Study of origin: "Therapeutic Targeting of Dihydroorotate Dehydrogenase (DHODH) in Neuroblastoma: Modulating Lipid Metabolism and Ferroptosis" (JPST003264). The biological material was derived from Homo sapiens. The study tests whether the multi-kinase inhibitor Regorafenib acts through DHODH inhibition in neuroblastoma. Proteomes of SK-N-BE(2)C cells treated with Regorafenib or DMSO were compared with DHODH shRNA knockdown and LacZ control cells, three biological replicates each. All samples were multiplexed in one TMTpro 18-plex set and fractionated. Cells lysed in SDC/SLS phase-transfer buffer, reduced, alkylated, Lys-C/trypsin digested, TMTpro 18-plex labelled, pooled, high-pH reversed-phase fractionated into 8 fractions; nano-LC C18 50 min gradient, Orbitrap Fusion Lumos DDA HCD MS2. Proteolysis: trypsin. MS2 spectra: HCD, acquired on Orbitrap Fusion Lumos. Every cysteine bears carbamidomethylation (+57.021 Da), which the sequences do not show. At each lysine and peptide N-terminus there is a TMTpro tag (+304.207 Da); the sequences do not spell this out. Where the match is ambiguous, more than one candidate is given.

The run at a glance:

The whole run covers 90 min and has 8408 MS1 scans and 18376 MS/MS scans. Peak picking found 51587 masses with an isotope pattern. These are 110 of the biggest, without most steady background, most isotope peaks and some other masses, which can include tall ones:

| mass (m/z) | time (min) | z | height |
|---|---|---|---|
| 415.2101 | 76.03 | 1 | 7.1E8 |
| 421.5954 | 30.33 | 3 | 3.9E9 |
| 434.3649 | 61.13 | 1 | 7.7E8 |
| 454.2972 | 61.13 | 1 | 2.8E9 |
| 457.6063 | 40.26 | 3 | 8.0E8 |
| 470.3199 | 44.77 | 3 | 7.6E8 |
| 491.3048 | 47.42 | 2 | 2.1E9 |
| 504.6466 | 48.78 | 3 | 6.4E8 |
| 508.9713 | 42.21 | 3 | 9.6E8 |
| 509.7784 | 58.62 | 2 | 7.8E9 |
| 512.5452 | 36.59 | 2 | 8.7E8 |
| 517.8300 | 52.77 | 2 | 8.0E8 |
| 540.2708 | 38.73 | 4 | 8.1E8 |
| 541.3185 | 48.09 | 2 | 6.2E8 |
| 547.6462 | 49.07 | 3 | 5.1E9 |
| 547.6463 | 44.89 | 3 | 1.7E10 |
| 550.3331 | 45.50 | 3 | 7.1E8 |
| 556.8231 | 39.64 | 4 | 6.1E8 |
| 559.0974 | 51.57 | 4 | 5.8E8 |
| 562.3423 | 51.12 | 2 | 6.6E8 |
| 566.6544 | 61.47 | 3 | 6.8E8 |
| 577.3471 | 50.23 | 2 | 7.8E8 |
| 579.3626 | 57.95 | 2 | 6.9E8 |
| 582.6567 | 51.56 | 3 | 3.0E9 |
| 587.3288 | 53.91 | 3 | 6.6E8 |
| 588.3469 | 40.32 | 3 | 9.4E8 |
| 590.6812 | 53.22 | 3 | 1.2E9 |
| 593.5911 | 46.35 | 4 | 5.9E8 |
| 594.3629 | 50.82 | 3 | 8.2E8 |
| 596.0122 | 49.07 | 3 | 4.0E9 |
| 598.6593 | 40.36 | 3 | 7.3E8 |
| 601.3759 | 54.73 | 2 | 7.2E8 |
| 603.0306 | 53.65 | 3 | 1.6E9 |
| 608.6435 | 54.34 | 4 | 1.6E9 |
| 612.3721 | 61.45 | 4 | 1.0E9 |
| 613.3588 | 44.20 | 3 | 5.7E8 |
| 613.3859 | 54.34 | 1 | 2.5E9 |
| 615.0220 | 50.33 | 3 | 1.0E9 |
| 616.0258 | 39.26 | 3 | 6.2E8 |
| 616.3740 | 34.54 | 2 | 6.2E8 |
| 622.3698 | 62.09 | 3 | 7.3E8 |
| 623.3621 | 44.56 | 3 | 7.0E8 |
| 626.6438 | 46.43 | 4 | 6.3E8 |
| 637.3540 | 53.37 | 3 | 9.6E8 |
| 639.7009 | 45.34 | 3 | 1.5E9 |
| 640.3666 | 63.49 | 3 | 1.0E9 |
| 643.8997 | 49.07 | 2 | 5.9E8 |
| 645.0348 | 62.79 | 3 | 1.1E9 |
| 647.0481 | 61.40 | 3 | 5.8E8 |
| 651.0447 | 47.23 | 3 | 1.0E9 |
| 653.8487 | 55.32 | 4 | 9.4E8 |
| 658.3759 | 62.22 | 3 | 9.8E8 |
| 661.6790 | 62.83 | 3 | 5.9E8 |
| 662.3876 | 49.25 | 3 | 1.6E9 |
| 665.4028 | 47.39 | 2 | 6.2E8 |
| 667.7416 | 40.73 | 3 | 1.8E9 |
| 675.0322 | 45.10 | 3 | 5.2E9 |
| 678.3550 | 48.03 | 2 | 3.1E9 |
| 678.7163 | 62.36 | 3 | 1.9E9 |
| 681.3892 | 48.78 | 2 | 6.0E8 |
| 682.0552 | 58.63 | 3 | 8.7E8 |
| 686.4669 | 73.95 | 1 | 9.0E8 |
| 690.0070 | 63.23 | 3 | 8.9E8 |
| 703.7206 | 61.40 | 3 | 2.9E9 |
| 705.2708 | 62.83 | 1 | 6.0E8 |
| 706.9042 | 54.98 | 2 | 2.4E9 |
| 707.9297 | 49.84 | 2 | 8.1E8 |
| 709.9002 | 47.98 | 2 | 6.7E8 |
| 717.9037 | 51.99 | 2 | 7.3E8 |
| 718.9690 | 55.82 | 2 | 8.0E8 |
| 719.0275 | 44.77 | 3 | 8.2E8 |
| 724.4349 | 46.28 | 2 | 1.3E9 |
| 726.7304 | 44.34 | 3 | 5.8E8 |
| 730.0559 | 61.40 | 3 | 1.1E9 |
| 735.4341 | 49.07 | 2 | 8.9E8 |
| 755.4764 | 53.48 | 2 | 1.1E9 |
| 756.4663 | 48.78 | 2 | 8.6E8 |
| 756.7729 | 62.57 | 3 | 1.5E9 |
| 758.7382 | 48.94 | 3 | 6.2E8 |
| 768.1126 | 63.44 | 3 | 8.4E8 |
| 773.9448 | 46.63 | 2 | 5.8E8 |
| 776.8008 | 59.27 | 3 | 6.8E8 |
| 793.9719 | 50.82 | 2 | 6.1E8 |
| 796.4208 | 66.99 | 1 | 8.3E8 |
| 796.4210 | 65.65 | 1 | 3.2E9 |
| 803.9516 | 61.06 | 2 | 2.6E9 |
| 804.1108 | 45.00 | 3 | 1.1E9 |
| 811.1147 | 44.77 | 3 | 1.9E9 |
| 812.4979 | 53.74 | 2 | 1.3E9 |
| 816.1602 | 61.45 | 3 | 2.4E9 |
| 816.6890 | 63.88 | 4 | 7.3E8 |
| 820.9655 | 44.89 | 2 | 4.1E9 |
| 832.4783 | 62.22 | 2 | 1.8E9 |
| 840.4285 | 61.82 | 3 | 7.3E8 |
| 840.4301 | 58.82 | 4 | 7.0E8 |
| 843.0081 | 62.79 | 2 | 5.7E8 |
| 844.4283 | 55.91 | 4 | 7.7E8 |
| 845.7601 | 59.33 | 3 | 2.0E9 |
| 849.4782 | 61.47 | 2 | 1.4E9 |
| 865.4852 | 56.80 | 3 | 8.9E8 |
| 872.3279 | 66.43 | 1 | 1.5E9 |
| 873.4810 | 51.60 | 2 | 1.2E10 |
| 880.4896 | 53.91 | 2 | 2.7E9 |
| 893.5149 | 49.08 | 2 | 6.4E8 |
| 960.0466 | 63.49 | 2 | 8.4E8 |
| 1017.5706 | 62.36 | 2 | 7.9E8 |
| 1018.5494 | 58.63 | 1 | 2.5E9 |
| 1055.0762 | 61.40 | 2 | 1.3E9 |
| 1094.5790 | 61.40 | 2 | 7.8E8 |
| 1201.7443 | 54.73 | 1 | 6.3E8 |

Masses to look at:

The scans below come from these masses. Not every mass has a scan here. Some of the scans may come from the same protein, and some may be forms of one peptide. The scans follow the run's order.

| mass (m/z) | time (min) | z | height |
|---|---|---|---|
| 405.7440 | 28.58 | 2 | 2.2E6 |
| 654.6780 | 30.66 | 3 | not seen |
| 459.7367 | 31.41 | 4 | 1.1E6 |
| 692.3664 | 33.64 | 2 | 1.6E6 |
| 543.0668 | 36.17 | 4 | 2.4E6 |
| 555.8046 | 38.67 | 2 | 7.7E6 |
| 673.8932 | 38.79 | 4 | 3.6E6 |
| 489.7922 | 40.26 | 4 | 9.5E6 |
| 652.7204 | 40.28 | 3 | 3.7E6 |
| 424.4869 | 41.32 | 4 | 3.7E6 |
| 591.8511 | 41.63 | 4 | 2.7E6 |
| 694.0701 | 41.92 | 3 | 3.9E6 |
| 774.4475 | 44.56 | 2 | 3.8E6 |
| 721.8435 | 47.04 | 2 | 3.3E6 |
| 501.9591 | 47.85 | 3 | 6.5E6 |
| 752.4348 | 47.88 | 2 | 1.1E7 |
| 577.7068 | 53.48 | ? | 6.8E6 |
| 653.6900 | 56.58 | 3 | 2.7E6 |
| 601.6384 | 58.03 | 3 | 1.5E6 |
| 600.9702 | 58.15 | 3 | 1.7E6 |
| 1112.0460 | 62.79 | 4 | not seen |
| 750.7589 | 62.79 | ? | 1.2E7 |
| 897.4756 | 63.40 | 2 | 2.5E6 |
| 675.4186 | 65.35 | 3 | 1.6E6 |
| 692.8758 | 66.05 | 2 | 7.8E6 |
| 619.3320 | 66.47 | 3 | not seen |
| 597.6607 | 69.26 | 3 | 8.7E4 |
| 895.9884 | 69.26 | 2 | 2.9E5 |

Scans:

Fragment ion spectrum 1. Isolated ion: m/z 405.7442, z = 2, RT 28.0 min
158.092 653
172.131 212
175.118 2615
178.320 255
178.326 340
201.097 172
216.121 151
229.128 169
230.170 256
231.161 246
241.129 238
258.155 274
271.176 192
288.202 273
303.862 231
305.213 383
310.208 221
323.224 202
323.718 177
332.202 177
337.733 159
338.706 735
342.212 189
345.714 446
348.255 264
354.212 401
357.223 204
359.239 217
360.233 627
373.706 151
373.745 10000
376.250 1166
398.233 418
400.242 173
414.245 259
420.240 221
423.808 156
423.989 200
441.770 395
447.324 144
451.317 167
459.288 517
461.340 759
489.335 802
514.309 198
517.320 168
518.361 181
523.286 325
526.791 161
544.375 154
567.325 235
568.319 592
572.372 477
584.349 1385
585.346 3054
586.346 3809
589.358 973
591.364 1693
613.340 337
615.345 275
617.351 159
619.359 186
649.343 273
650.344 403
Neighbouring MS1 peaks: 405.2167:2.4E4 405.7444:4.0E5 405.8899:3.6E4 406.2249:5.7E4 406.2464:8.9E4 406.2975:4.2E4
Marked peaks: none made
Interpretation: no reliable match

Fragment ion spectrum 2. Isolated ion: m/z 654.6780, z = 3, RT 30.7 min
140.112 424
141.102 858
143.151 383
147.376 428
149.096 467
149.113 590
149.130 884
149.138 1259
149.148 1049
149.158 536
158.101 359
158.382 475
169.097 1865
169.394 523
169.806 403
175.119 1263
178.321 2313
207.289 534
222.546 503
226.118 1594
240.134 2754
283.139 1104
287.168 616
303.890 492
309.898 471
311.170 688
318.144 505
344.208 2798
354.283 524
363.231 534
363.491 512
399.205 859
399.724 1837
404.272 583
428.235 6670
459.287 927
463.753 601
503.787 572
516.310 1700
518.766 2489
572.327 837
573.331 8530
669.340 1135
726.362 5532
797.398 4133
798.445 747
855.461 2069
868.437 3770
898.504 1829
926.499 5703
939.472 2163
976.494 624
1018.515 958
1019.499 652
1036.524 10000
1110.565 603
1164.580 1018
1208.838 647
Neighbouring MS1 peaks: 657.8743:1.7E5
Marked peaks: internal AP-CO 141.102, internal AP 169.097, y1 175.119, internal PQ 226.118, internal APA 240.134, internal GPQ 283.139, internal APAA 311.170, y3 399.205, b2 459.287, b3 516.310, y12++ 518.766, b4 573.331, y7 669.340, y8 726.362, y9 797.398, b6 798.445, b7 855.461, y10 868.437, a8 898.504, b8 926.499, y11 939.472, y12-H2O 1018.515, y12-NH3 1019.499, y12 1036.524, y14 1164.580
Interpretation: PGGGPQGAPAAAGGGGVSHR, probability 0.99
From: Disrupted in schizophrenia 1 protein (DISC1, Q9NRI5)

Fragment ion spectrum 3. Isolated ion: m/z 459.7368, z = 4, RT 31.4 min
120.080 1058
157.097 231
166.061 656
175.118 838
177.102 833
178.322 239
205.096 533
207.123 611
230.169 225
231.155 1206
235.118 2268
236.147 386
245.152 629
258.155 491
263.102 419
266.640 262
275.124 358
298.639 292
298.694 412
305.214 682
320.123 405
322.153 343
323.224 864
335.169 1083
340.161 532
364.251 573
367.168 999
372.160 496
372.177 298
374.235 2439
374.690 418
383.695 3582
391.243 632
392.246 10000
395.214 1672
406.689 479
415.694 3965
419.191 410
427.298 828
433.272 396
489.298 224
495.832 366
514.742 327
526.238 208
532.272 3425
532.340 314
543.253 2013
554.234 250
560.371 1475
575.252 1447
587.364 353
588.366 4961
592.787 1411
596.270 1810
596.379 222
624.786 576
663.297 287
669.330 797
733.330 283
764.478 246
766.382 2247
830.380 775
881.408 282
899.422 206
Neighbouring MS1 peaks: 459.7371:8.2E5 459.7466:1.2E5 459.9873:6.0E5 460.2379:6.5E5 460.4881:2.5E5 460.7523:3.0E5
Marked peaks: imm(F) 120.080, internal VG 157.097, y1 175.118, internal GF-CO 177.102, internal GF 205.096, internal PH-CO 207.123, internal PH 235.118, y2-CH4SO 258.155, internal FD 263.102, y4-CH4SO++ 266.640, internal HH 275.124, y4++ 298.639, whole tag 305.214, internal GFD 320.123, y2 322.153, y5-CH4SO++ 335.169, a1 364.251, y5++ 367.168, internal PHH 372.177, y6-CH4SO++ 383.695, b1 392.246, y3-CH4SO 395.214, y6++ 415.694, internal VGFD 419.191, b2 489.298, y4-CH4SO 532.272, y9-CH4SO++ 543.253, a3 560.371, y9++ 575.252, b3 588.366, y10-CH4SO++ 592.787, y4 596.270, y10++ 624.786, y5-CH4SO 669.330, y5 733.330, y6-CH4SO 766.382, y6 830.380, y7-CH4SO 881.408
Interpretation: SPVVGFDPHHHM[Oxidation]R, probability 0.99
From: Transducin-like enhancer protein 4 (TLE4, Q04727)

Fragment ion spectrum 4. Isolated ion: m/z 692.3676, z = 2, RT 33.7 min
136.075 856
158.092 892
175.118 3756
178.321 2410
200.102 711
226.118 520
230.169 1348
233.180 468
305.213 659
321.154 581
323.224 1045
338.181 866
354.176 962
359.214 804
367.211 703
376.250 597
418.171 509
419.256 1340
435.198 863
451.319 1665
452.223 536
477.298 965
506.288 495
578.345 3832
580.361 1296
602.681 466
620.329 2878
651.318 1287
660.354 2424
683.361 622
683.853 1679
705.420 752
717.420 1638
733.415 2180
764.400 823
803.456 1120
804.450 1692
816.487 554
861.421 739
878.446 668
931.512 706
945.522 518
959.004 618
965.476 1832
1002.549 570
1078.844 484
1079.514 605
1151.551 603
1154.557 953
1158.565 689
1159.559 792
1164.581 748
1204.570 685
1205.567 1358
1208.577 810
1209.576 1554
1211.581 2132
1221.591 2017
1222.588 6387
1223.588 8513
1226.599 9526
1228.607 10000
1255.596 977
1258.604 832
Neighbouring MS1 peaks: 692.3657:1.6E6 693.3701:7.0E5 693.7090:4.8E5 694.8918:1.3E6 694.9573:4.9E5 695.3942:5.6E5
Marked peaks: imm(Y) 136.075, y1-NH3 158.092, y1 175.118, whole tag 305.213, y2-NH3 321.154, y2 338.181, b1 419.256, y3-NH3 435.198, y3 452.223, b2 506.288, b3 620.329, y5 651.318, precursor-H2O++ 683.361, precursor-NH3++ 683.853, a4 705.420, b4 733.415, y6 764.400, b5 804.450, y7-NH3 861.421, y7 878.446, y8 965.476
Interpretation: NSNIAQNYR, probability 0.99
From: Protein MTSS 2 (MTSS2, Q765P7)

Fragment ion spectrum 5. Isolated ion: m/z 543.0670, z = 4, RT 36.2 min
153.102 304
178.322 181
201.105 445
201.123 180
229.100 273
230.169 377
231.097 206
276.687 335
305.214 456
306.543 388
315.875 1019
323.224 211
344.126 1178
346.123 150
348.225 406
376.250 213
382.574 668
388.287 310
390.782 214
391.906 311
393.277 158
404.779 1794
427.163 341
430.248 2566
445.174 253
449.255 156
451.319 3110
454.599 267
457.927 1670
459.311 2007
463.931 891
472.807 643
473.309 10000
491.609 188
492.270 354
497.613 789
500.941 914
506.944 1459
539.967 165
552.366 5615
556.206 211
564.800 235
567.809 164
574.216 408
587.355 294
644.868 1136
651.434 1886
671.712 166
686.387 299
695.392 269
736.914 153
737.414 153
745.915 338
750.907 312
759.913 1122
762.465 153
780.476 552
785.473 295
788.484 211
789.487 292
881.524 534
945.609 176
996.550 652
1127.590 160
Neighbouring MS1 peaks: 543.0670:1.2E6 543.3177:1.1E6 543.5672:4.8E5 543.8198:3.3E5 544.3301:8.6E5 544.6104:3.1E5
Marked peaks: internal PM-CO 201.105, internal VT 201.123, internal PM 229.100, internal TE 231.097, y2++ 276.687, whole tag 305.214, b3+++ 315.875, internal PMD 344.126, internal DTE 346.123, b4+++ 348.225, b1 376.250, b5+++ 391.906, b2++ 404.779, b6+++ 430.248, internal PMDT 445.174, y10++++ 449.255, y1 451.319, b7+++ 463.931, b3++ 473.309, b8+++ 506.944, b9+++ 539.967, y2 552.366, internal PMDTE 574.216, b5++ 587.355, b6++ 644.868, y3 651.434, b7-H2O++ 686.387, b7++ 695.392, b8-H2O++ 750.907, b8++ 759.913, y4-H2O 762.465, y4 780.476, y5 881.524, b3 945.609, y6 996.550, y7 1127.590
Interpretation: AKHPMDTEVTK, probability 0.99
From: AP-2 complex subunit alpha-2 (AP2A2, O94973)

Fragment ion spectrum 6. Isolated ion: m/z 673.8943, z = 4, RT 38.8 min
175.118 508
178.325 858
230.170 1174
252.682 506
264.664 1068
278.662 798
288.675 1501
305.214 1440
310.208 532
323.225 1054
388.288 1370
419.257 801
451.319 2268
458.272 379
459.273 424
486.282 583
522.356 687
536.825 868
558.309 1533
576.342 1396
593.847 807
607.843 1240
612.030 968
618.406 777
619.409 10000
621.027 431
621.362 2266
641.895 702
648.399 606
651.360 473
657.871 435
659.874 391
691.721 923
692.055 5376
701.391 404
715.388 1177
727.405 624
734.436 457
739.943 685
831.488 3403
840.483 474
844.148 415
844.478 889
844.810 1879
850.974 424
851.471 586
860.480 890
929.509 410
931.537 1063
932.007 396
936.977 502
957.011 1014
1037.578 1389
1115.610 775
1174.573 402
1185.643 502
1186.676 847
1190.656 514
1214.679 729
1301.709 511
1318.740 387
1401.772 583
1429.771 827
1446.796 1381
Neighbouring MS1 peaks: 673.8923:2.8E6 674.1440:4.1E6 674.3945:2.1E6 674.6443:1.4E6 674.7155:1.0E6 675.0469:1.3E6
Marked peaks: b2++ 288.675, whole tag 305.214, y3++ 310.208, y1 451.319, b6++ 486.282, y2 522.356, b8++ 558.309, b2 576.342, b9++ 607.843, y3 619.409, b12+++ 621.362, internal SQK 648.399, b10++ 651.360, b14+++ 692.055, b11++ 715.388, b4-NH3 727.405, y4 734.436, y8++ 739.943, y5 831.488, b5-NH3 840.483, b12++ 931.537, b14++ 1037.578, b8 1115.610, b9 1214.679, b10 1301.709, a11 1401.772, b11 1429.771
Interpretation: RDPALNSGVSQKPDPAK, probability 0.99
From: DNA topoisomerase 2-alpha (TOP2A, P11388)

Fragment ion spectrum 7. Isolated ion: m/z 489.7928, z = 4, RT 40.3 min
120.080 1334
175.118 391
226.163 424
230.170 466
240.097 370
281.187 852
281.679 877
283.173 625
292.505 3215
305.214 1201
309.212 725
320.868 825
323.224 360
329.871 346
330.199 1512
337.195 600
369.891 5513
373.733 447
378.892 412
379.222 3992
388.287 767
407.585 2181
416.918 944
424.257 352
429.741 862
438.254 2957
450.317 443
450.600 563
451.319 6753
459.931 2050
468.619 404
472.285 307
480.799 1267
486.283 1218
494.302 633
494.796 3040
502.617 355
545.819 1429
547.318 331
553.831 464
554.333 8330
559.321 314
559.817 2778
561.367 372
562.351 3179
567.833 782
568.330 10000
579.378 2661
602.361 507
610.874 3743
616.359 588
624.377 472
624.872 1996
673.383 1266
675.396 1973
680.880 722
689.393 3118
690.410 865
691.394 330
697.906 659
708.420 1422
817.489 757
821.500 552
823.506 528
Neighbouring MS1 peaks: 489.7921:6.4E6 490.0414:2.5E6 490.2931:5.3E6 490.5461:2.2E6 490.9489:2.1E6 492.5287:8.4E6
Marked peaks: imm(F) 120.080, y1++ 226.163, y2-NH3++ 281.679, b4+++ 292.505, whole tag 305.214, b2++ 309.212, b5+++ 330.199, b3++ 373.733, b6+++ 379.222, b7+++ 416.918, b4-NH3++ 429.741, b4++ 438.254, y1 451.319, b8+++ 459.931, b5-NH3++ 486.283, b5++ 494.796, b9+++ 502.617, b6-H2O++ 559.321, b6-NH3++ 559.817, y2-H2O 561.367, y2-NH3 562.351, b6++ 568.330, y2 579.378, b7-NH3++ 616.359, b7++ 624.872, b8-NH3++ 680.880, b8++ 689.393, y3-H2O 690.410, y3-NH3 691.394, y3 708.420, y4 821.500
Interpretation: RREELFIEQK, probability 0.99
From: U3 small nucleolar RNA-associated protein NOL7 (NOL7, Q9UMY1)

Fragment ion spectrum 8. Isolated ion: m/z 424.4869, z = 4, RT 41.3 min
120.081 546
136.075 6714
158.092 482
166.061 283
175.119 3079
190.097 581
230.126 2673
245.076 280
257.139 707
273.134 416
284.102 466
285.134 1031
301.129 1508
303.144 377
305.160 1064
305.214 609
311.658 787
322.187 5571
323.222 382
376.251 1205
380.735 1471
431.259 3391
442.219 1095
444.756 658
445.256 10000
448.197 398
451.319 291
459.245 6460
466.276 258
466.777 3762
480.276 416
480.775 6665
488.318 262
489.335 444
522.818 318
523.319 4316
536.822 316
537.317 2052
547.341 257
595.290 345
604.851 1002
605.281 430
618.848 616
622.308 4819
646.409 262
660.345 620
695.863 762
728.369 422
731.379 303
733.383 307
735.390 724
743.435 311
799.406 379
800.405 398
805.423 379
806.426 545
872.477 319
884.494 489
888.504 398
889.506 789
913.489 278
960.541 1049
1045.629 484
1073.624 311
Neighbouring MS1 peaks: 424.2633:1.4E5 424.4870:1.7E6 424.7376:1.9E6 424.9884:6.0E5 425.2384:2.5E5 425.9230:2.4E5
Marked peaks: imm(F) 120.081, imm(Y) 136.075, y1-NH3 158.092, y1 175.119, y3++ 230.126, internal DE 245.076, internal HF-CO 257.139, internal YH-CO 273.134, internal HF 285.134, internal YH 301.129, y4-NH3++ 303.144, y2-NH3 305.160, whole tag 305.214, y4++ 311.658, y2 322.187, b3++ 323.222, b1 376.251, b4++ 380.735, y3-NH3 442.219, b5++ 445.256, internal YHF 448.197, y3 459.245, b6++ 480.775, b2 489.335, b7++ 537.317, y9-NH3++ 595.290, y4-NH3 605.281, b8++ 618.848, y4 622.308, y10++ 660.345, y5 735.390, b4-NH3 743.435, y6 806.426, b5-NH3 872.477, b5 889.506, b6 960.541, a7 1045.629, b7 1073.624
Interpretation: AIRDEAIYHFR, probability 0.99
From: Complex I intermediate-associated protein 30, mitochondrial (NDUFAF1, Q9Y375)

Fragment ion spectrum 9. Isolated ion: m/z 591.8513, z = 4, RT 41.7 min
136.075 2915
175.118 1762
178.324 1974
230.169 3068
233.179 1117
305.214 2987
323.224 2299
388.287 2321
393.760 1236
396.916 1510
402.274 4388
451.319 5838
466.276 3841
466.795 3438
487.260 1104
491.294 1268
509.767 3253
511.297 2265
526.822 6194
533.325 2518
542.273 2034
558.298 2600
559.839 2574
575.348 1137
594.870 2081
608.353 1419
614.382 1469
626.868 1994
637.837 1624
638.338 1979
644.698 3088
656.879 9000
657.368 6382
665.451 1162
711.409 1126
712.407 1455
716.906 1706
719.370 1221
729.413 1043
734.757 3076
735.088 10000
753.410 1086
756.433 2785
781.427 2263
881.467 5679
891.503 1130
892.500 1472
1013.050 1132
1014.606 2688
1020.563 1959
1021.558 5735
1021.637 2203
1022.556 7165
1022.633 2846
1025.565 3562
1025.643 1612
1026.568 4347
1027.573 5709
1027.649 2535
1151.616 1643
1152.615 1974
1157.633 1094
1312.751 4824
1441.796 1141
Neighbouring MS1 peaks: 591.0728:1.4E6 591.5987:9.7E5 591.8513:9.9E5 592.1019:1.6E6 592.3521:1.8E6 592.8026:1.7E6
Marked peaks: whole tag 305.214, y4-NH3++ 393.760, y4++ 402.274, y1 451.319, y5++ 466.795, b1 491.294, b3++ 526.822, b4++ 575.348, y8++ 608.353, y9++ 656.879, b7++ 716.906, b8++ 781.427, y9 1312.751, y10 1441.796
Interpretation: WKEPPGEEPVRK, probability 0.99
From: Spindlin interactor and repressor of chromatin-binding protein (SPINDOC, Q9BUA3)

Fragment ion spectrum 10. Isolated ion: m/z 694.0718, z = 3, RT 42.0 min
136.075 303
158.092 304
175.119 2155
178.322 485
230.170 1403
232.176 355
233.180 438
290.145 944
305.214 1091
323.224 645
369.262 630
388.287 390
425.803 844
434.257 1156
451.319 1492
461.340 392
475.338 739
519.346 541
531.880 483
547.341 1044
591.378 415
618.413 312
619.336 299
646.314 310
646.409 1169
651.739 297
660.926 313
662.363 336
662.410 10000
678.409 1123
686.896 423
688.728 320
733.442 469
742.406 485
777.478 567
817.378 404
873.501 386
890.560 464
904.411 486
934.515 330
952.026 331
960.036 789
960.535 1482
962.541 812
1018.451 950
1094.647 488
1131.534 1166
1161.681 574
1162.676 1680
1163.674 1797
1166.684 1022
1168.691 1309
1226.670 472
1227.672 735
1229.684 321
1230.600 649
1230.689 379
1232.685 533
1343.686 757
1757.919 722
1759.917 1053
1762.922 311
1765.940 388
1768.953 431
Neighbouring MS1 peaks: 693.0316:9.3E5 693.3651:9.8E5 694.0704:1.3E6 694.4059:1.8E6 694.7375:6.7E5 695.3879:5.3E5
Marked peaks: y1-NH3 158.092, y1 175.119, y2 290.145, whole tag 305.214, b1++ 369.262, b2++ 425.803, b3++ 475.338, b4++ 531.880, y6 646.314, b7++ 660.926, y8 817.378, y9 904.411, y10 1018.451, y11 1131.534, y12 1230.600, y13 1343.686
Interpretation: KLVINSGNGAVEDR, probability 0.99
From: CD44 antigen (CD44, P16070)

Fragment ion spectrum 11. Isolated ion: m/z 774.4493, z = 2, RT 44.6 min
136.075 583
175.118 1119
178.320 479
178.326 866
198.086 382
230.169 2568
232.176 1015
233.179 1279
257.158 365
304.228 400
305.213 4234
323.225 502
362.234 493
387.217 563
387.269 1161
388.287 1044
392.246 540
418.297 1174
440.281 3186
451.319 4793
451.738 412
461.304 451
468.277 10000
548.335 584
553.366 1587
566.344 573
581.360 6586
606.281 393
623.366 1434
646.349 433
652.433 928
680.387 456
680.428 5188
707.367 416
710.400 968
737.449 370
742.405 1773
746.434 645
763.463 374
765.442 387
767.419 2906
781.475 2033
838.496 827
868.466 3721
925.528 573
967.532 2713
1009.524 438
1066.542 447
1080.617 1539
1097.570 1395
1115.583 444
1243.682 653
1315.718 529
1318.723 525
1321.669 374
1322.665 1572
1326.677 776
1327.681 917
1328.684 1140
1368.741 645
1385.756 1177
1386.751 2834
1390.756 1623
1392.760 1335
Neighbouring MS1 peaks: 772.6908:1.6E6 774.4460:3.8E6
Marked peaks: imm(Y) 136.075, whole tag 305.213, a1 440.281, y1 451.319, b1 468.277, y2-H2O 548.335, a2 553.366, y2 566.344, b2 581.360, y3 623.366, a3 652.433, b3 680.428, y4 710.400, b4-H2O 763.463, precursor-H2O++ 765.442, y5 767.419, b4 781.475, b5 838.496, y6 868.466, b6 925.528, y7 967.532, y8 1080.617, b8 1097.570
Interpretation: YIVTGSGDK, probability 0.99
From: Transducin-like enhancer protein 4 (TLE4, Q04727) (or a close relative)

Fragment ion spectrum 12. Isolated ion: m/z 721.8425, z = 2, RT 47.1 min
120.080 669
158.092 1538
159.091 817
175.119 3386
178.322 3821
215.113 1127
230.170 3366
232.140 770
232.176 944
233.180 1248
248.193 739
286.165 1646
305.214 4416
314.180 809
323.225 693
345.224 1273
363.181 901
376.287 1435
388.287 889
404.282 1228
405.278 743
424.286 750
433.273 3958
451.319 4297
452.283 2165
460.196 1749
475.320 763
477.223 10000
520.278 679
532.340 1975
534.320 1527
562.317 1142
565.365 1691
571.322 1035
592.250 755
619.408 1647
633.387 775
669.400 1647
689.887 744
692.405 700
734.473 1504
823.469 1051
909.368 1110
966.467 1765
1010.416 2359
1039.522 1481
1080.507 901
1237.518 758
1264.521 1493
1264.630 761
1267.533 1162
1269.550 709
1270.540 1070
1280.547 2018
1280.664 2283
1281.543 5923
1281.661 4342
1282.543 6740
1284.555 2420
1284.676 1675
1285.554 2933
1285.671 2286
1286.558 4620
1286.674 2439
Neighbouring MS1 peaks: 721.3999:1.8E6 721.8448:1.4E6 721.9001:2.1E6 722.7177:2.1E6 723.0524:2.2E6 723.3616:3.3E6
Marked peaks: y1-NH3 158.092, imm(W) 159.091, y1 175.119, y2-NH3 215.113, y2 232.140, whole tag 305.214, y3 363.181, a1 405.278, b1 433.273, y4-NH3 460.196, y4 477.223, b2 534.320, y5 592.250, a3 692.405, y7 909.368, b5 966.467, y8 1010.416, b6 1080.507
Interpretation: QTWMDNMGR, probability 0.99
From: DNA topoisomerase 2-alpha (TOP2A, P11388)

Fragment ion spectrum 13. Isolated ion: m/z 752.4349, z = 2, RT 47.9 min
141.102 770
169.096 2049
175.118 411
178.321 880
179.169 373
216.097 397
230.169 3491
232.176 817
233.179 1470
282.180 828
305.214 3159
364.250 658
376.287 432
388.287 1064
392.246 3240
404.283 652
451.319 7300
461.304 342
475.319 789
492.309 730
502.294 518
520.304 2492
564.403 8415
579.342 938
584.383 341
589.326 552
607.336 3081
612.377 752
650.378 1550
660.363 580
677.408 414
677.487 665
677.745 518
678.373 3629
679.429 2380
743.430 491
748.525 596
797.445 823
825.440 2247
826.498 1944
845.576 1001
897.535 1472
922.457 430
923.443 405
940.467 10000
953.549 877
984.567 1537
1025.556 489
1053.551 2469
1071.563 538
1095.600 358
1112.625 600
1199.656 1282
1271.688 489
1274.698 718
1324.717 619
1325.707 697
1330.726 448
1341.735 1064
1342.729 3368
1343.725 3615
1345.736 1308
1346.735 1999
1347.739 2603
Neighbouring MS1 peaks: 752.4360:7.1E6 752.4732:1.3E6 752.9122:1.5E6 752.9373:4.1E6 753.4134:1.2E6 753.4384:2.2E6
Marked peaks: internal QS 216.097, whole tag 305.214, a1 364.250, b1 392.246, y1 451.319, a2 492.309, b2-H2O 502.294, b2 520.304, y2 564.403, a3 579.342, b3-H2O 589.326, b3 607.336, a4 650.378, b4-H2O 660.363, b4 678.373, y3 679.429, precursor-H2O++ 743.430, a5 797.445, b5 825.440, y4 826.498, y5 897.535, b6-H2O 922.457, b6-NH3 923.443, b6 940.467, y6 984.567, a7 1025.556, b7 1053.551, y7-NH3 1095.600, y7 1112.625
Interpretation: SQSAFDLK, probability 0.99
From: Structural maintenance of chromosomes protein 2 (SMC2, O95347)

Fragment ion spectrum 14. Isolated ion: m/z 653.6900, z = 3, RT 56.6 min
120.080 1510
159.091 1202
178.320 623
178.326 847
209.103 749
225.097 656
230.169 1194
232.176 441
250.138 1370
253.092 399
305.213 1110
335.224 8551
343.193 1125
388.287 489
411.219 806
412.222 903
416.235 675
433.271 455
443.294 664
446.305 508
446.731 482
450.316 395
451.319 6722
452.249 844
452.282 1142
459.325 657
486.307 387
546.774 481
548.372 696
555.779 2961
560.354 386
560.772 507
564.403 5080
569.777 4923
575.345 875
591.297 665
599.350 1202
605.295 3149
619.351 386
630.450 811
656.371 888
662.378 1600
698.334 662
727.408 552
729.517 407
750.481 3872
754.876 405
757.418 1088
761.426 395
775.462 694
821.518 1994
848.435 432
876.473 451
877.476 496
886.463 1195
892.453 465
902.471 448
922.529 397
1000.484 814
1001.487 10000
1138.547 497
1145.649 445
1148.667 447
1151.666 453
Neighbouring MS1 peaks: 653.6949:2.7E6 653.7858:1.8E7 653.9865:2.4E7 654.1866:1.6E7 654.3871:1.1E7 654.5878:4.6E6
Marked peaks: imm(F) 120.080, imm(W) 159.091, internal HA 209.103, internal DH-CO 225.097, internal DH 253.092, whole tag 305.213, y1 451.319, b1 452.282, b7-H2O++ 560.772, y2 564.403, b7++ 569.777, b2 599.350, b8++ 605.295, b3 656.371, b9++ 698.334, y3 750.481, b10++ 754.876, b4 757.418, y4 821.518, b5 886.463, b6 1001.487, b7 1138.547
Interpretation: FFGTEDHAWIK, probability 0.99
From: Cytokine-like nuclear factor N-PAC (GLYR1, Q49A26)

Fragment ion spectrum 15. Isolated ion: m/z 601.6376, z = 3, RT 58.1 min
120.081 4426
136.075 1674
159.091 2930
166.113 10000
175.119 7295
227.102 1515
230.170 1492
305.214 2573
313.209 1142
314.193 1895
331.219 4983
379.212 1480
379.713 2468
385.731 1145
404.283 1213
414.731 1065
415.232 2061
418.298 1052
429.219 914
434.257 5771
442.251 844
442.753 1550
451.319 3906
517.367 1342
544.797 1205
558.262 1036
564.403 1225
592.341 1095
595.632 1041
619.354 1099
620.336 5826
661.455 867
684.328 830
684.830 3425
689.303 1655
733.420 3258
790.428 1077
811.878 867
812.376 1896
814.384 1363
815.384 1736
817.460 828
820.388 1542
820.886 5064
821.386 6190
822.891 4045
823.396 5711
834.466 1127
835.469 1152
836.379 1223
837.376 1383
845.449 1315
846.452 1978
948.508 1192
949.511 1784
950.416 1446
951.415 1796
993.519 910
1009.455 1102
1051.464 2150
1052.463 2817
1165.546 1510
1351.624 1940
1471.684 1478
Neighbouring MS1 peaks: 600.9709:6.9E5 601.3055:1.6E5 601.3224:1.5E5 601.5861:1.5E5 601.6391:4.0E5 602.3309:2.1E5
Marked peaks: imm(F) 120.081, imm(W) 159.091, y2++ 166.113, y1 175.119, whole tag 305.214, y2-H2O 313.209, y2-NH3 314.193, y2 331.219, y3-NH3 429.219, b1 434.257, y4-NH3 558.262, a2 592.341, b2 620.336, y10++ 684.328, y10++ isotope 684.830, y5-NH3 689.303, b3 733.420, b4 834.466, b4 isotope 835.469, b5 948.508, b5 isotope 949.511, y7-NH3 950.416, y7-NH3 isotope 951.415, y8-NH3 1051.464, y8-NH3 isotope 1052.463
Interpretation: EWLTNFMEDRR via the M+2 peak, probability 0.99
From: DNA topoisomerase 2-alpha (TOP2A, P11388) (or a close relative)

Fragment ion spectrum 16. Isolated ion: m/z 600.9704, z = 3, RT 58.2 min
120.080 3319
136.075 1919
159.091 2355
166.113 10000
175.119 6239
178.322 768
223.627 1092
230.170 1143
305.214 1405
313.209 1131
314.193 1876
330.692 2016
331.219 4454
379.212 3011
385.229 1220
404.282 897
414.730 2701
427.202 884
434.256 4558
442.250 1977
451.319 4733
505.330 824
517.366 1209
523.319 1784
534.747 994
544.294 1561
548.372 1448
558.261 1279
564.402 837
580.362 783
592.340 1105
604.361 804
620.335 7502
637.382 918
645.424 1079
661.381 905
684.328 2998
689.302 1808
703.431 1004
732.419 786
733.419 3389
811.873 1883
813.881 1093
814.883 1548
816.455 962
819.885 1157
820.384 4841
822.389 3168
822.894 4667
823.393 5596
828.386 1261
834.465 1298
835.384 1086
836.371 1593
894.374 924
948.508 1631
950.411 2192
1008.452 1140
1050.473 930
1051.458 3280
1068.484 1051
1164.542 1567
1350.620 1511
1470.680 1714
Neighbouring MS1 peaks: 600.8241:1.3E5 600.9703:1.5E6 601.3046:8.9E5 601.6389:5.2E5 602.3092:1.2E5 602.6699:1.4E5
Marked peaks: imm(F) 120.080, imm(W) 159.091, y2++ 166.113, y1 175.119, y3++ 223.627, whole tag 305.214, y2-H2O 313.209, y2-NH3 314.193, y2 331.219, y6++ 427.202, b1 434.256, y8++ 534.747, y4-NH3 558.261, a2 592.340, b2 620.335, y10++ 684.328, y5-NH3 689.302, b3 733.419, b4-H2O 816.455, b4 834.465, y6-H2O 835.384, y6-NH3 836.371, b5 948.508, y7-NH3 950.411, y8-H2O 1050.473, y8-NH3 1051.458, y8 1068.484, y9-NH3 1164.542, y10-NH3 1350.620, b9 1470.680
Interpretation: EWLTNFMEDRR, probability 0.99
From: DNA topoisomerase 2-alpha (TOP2A, P11388) (or a close relative)

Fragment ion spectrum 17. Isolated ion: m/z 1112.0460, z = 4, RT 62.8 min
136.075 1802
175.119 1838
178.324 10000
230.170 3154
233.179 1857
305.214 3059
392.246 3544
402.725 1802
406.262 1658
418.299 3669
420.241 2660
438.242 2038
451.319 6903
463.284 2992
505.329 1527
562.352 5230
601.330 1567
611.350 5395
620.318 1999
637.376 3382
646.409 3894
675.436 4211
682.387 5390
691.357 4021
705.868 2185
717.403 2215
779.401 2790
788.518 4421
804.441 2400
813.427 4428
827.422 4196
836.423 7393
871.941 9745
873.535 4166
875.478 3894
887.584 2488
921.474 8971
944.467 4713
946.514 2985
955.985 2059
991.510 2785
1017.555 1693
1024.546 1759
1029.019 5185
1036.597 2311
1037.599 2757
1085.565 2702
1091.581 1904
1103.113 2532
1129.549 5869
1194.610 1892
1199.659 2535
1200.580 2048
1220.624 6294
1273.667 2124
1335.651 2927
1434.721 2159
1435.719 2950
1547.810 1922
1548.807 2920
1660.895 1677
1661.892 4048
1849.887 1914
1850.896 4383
Marked peaks: whole tag 305.214, a1 392.246, b1 420.241, y1 451.319, a2 463.284, y2 611.350, b3 620.318, y3 682.387, b4 691.357, b11++ 705.868, b12++ 779.401, b5 804.441, y4 813.427, b13-H2O++ 827.422, b13++ 836.423, b14++ 871.941, b6 875.478, b15++ 921.474, y5 944.467, b7 946.514, b16-H2O++ 955.985, b17-H2O++ 991.510, b8 1017.555, b18++ 1029.019, b19++ 1085.565, y7 1129.549, y8 1200.580, b10 1273.667
Interpretation: DAEALAAAQQHFNAVSAGLSSNEDGAEATLAGQMMACK via the M+1 peak, probability 0.85
From: Structural maintenance of chromosomes protein 2 (SMC2, O95347)

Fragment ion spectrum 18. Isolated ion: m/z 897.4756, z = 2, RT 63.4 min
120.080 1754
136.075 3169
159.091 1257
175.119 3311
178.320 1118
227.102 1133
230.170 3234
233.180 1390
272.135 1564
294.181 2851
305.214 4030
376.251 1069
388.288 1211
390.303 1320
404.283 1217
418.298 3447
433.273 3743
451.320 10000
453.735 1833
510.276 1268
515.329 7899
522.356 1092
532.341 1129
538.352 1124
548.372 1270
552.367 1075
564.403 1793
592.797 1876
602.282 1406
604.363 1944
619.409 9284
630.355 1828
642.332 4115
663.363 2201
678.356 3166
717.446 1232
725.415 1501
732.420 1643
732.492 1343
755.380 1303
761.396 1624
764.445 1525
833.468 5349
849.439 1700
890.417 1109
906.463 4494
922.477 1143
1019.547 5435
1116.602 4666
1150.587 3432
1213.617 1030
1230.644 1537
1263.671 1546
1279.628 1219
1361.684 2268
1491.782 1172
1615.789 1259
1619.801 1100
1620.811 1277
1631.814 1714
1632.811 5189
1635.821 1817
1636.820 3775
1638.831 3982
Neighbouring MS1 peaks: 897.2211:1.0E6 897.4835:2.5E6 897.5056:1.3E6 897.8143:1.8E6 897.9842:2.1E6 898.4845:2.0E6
Marked peaks: imm(F) 120.080, y1 175.119, y2-NH3 272.135, whole tag 305.214, b1 433.273, y8++ 510.276, y4 515.329, internal PFIED 602.282, y5 630.355, b3 678.356, b5 922.477, y8 1019.547, y9 1116.602, y10-NH3 1213.617, y10 1230.644, b8 1279.628, y11 1361.684
Interpretation: QMNPFIEDILNR, probability 0.99
From: Exportin-T (XPOT, O43592)

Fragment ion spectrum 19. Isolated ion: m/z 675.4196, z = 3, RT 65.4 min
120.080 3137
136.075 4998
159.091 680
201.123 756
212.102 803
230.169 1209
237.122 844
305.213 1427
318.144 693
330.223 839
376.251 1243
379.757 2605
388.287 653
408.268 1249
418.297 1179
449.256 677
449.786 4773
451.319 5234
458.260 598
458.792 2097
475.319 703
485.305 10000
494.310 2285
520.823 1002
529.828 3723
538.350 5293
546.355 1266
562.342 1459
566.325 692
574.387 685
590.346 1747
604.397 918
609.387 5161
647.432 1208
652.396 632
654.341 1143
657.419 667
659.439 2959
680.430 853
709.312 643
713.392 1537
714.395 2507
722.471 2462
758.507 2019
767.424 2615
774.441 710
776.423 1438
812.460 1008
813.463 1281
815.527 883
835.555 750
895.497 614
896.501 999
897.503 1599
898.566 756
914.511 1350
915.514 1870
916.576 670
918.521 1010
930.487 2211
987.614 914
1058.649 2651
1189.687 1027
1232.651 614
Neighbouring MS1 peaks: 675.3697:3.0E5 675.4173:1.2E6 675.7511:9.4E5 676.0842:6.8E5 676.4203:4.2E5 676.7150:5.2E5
Marked peaks: whole tag 305.213, b1 418.297, y1 451.319, y2 538.350, b2 546.355, y3 609.387, b3 659.439, y4 722.471, b4 758.507, b5 815.527, y5 835.555, b6-H2O 898.566, b6 916.576, b7 987.614, b8 1058.649, b9 1189.687
Interpretation: LQLVGTAAMLLASK, probability 0.99
From: Cyclin-A1 (CCNA1, P78396) (or a close relative)

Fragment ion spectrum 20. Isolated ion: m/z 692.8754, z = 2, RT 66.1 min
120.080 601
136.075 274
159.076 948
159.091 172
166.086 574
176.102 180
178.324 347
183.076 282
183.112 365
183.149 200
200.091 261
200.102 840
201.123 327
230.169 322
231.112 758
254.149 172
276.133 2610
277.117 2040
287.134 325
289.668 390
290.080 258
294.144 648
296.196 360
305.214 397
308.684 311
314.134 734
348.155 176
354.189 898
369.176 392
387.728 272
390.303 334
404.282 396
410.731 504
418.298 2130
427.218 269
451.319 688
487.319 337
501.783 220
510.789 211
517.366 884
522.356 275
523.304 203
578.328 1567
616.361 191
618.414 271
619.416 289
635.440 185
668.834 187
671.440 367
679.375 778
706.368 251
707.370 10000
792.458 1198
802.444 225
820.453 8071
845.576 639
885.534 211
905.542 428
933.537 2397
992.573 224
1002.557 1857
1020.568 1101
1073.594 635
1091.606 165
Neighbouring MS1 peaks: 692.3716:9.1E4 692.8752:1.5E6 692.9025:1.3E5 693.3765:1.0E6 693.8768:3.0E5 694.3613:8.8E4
Marked peaks: imm(F) 120.080, internal SA 159.076, y1 166.086, internal LS-H2O 183.112, internal AQ 200.102, internal LS 201.123, y2-H2O 276.133, y2-NH3 277.117, internal SAQ 287.134, internal CE 290.080, y2 294.144, whole tag 305.214, y3-NH3 348.155, a1 390.303, b1 418.298, b2 578.328, a3 679.375, b3 707.370, a4 792.458, b4-H2O 802.444, b4 820.453, a5 905.542, b5 933.537, a6 992.573, b6-H2O 1002.557, b6 1020.568, b7-H2O 1073.594, b7 1091.606
Interpretation: LCELLSAQF, probability 0.99
From: AP-2 complex subunit alpha-2 (AP2A2, O94973)

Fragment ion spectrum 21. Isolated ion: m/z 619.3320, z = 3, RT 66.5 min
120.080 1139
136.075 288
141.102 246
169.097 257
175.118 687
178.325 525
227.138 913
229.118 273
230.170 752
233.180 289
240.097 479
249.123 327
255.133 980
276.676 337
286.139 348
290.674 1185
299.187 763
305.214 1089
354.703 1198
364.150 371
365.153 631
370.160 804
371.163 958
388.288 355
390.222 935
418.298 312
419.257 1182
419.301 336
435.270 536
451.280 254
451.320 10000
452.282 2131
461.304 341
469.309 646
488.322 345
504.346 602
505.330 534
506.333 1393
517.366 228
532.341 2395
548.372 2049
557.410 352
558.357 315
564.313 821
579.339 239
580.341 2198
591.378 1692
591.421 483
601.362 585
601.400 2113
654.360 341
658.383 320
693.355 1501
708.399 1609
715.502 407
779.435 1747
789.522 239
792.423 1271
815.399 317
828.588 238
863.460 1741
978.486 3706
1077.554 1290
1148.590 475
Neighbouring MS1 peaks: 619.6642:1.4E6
Marked peaks: imm(F) 120.080, y1 175.118, internal AVD 286.139, whole tag 305.214, y3 435.270, b1 452.282, y4 564.313, b2 580.341, y5 693.355, b3 708.399, b4 779.435, y6 792.423, y7 863.460, y8 978.486, y9 1077.554, y10 1148.590
Interpretation: FQQAVDAVEEFLR, probability 0.99
From: Cytokine-like nuclear factor N-PAC (GLYR1, Q49A26)

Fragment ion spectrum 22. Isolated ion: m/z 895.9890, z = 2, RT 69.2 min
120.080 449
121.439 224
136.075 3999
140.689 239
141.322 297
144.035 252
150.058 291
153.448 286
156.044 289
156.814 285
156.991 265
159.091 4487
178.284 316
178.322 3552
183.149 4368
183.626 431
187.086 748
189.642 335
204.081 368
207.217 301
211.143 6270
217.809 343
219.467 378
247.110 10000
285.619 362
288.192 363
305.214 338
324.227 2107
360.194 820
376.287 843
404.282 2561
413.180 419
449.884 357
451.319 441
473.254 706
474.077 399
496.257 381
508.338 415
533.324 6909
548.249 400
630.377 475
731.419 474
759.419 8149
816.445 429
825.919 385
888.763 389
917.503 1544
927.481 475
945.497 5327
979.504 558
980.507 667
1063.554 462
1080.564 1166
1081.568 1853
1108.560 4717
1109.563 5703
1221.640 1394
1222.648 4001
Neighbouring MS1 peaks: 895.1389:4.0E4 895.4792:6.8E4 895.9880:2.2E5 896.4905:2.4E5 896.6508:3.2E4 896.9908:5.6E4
Marked peaks: imm(Y) 136.075, y1 150.058, imm(W) 159.091, internal IP-CO 183.149, internal IP 211.143, y2 247.110, whole tag 305.214, internal IPI 324.227, y3 360.194, a1 376.287, b1 404.282, internal PEW 413.180, b2 533.324, b3 630.377, a4 731.419, b4 759.419, a5 917.503, b5-H2O 927.481, b5 945.497, a6 1080.564, b6 1108.560, b6 isotope 1109.563, b7 1221.640
Interpretation: VEPEWYIPIIPM, probability 0.99
From: DNA topoisomerase 2-alpha (TOP2A, P11388) (or a close relative)

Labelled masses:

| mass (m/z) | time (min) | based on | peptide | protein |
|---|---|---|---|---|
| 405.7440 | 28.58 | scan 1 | unknown | - |
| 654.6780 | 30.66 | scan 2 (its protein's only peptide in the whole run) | PGGGPQGAPAAAGGGGVSHR | DISC1 (rests on one peptide) |
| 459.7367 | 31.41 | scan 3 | SPVVGFDPHHHM[Oxidation]R | TLE4 |
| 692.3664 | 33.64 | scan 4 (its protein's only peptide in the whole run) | NSNIAQNYR | MTSS2 (rests on one peptide) |
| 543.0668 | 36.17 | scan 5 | AKHPMDTEVTK | AP2A2 |
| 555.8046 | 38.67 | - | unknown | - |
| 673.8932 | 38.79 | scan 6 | RDPALNSGVSQKPDPAK | TOP2A |
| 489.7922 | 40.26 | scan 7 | RREELFIEQK | NOL7 |
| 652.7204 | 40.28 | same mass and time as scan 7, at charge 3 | RREELFIEQK | NOL7 |
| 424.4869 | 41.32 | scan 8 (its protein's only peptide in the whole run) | AIRDEAIYHFR | NDUFAF1 (rests on one peptide) |
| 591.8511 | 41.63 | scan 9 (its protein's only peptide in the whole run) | WKEPPGEEPVRK | SPINDOC (rests on one peptide) |
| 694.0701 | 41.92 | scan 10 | KLVINSGNGAVEDR | CD44 |
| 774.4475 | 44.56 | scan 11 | YIVTGSGDK | TLE4 (or a close relative) |
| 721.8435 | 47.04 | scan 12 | QTWMDNMGR | TOP2A |
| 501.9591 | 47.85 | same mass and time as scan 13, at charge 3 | SQSAFDLK | SMC2 |
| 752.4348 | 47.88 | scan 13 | SQSAFDLK | SMC2 |
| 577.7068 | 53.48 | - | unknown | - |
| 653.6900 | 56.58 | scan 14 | FFGTEDHAWIK | GLYR1 |
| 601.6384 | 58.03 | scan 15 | EWLTNFMEDRR via the M+2 peak | TOP2A (or a close relative) |
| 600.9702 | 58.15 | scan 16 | EWLTNFMEDRR | TOP2A (or a close relative) |
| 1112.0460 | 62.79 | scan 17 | DAEALAAAQQHFNAVSAGLSSNEDGAEATLAGQMMACK via the M+1 peak | SMC2 |
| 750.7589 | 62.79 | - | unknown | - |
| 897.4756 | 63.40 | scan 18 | QMNPFIEDILNR | XPOT |
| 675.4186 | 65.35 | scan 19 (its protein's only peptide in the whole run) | LQLVGTAAMLLASK | CCNA1 (or a close relative) (rests on one peptide) |
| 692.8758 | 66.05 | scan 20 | LCELLSAQF | AP2A2 |
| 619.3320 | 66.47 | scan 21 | FQQAVDAVEEFLR | GLYR1 |
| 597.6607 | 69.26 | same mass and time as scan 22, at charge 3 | VEPEWYIPIIPM | TOP2A (or a close relative) |
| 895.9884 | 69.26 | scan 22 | VEPEWYIPIIPM | TOP2A (or a close relative) |

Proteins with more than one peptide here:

- Scans 3 and 11: 2 peptides of Transducin-like enhancer protein 4 (TLE4, Q04727). These scans cover residues 419-431 and 756-764 of its 773 residues. 1 of the peptides could also come from a close relative.
- Scans 5 and 20: 2 peptides of AP-2 complex subunit alpha-2 (AP2A2, O94973). These scans cover residues 857-867 and 931-939 of its 939 residues.
- Scans 6, 12, 15, 16 and 22: 4 peptides of DNA topoisomerase 2-alpha (TOP2A, P11388). These scans cover residues 192-200, 663-673, 836-847 and 1443-1459 of its 1531 residues. 2 of the peptides could also come from a close relative.
- Scans 13 and 17: 2 peptides of Structural maintenance of chromosomes protein 2 (SMC2, O95347). These scans cover residues 313-320 and 369-406 of its 1197 residues.
- Scans 14 and 21: 2 peptides of Cytokine-like nuclear factor N-PAC (GLYR1, Q49A26). These scans cover residues 46-56 and 79-91 of its 553 residues.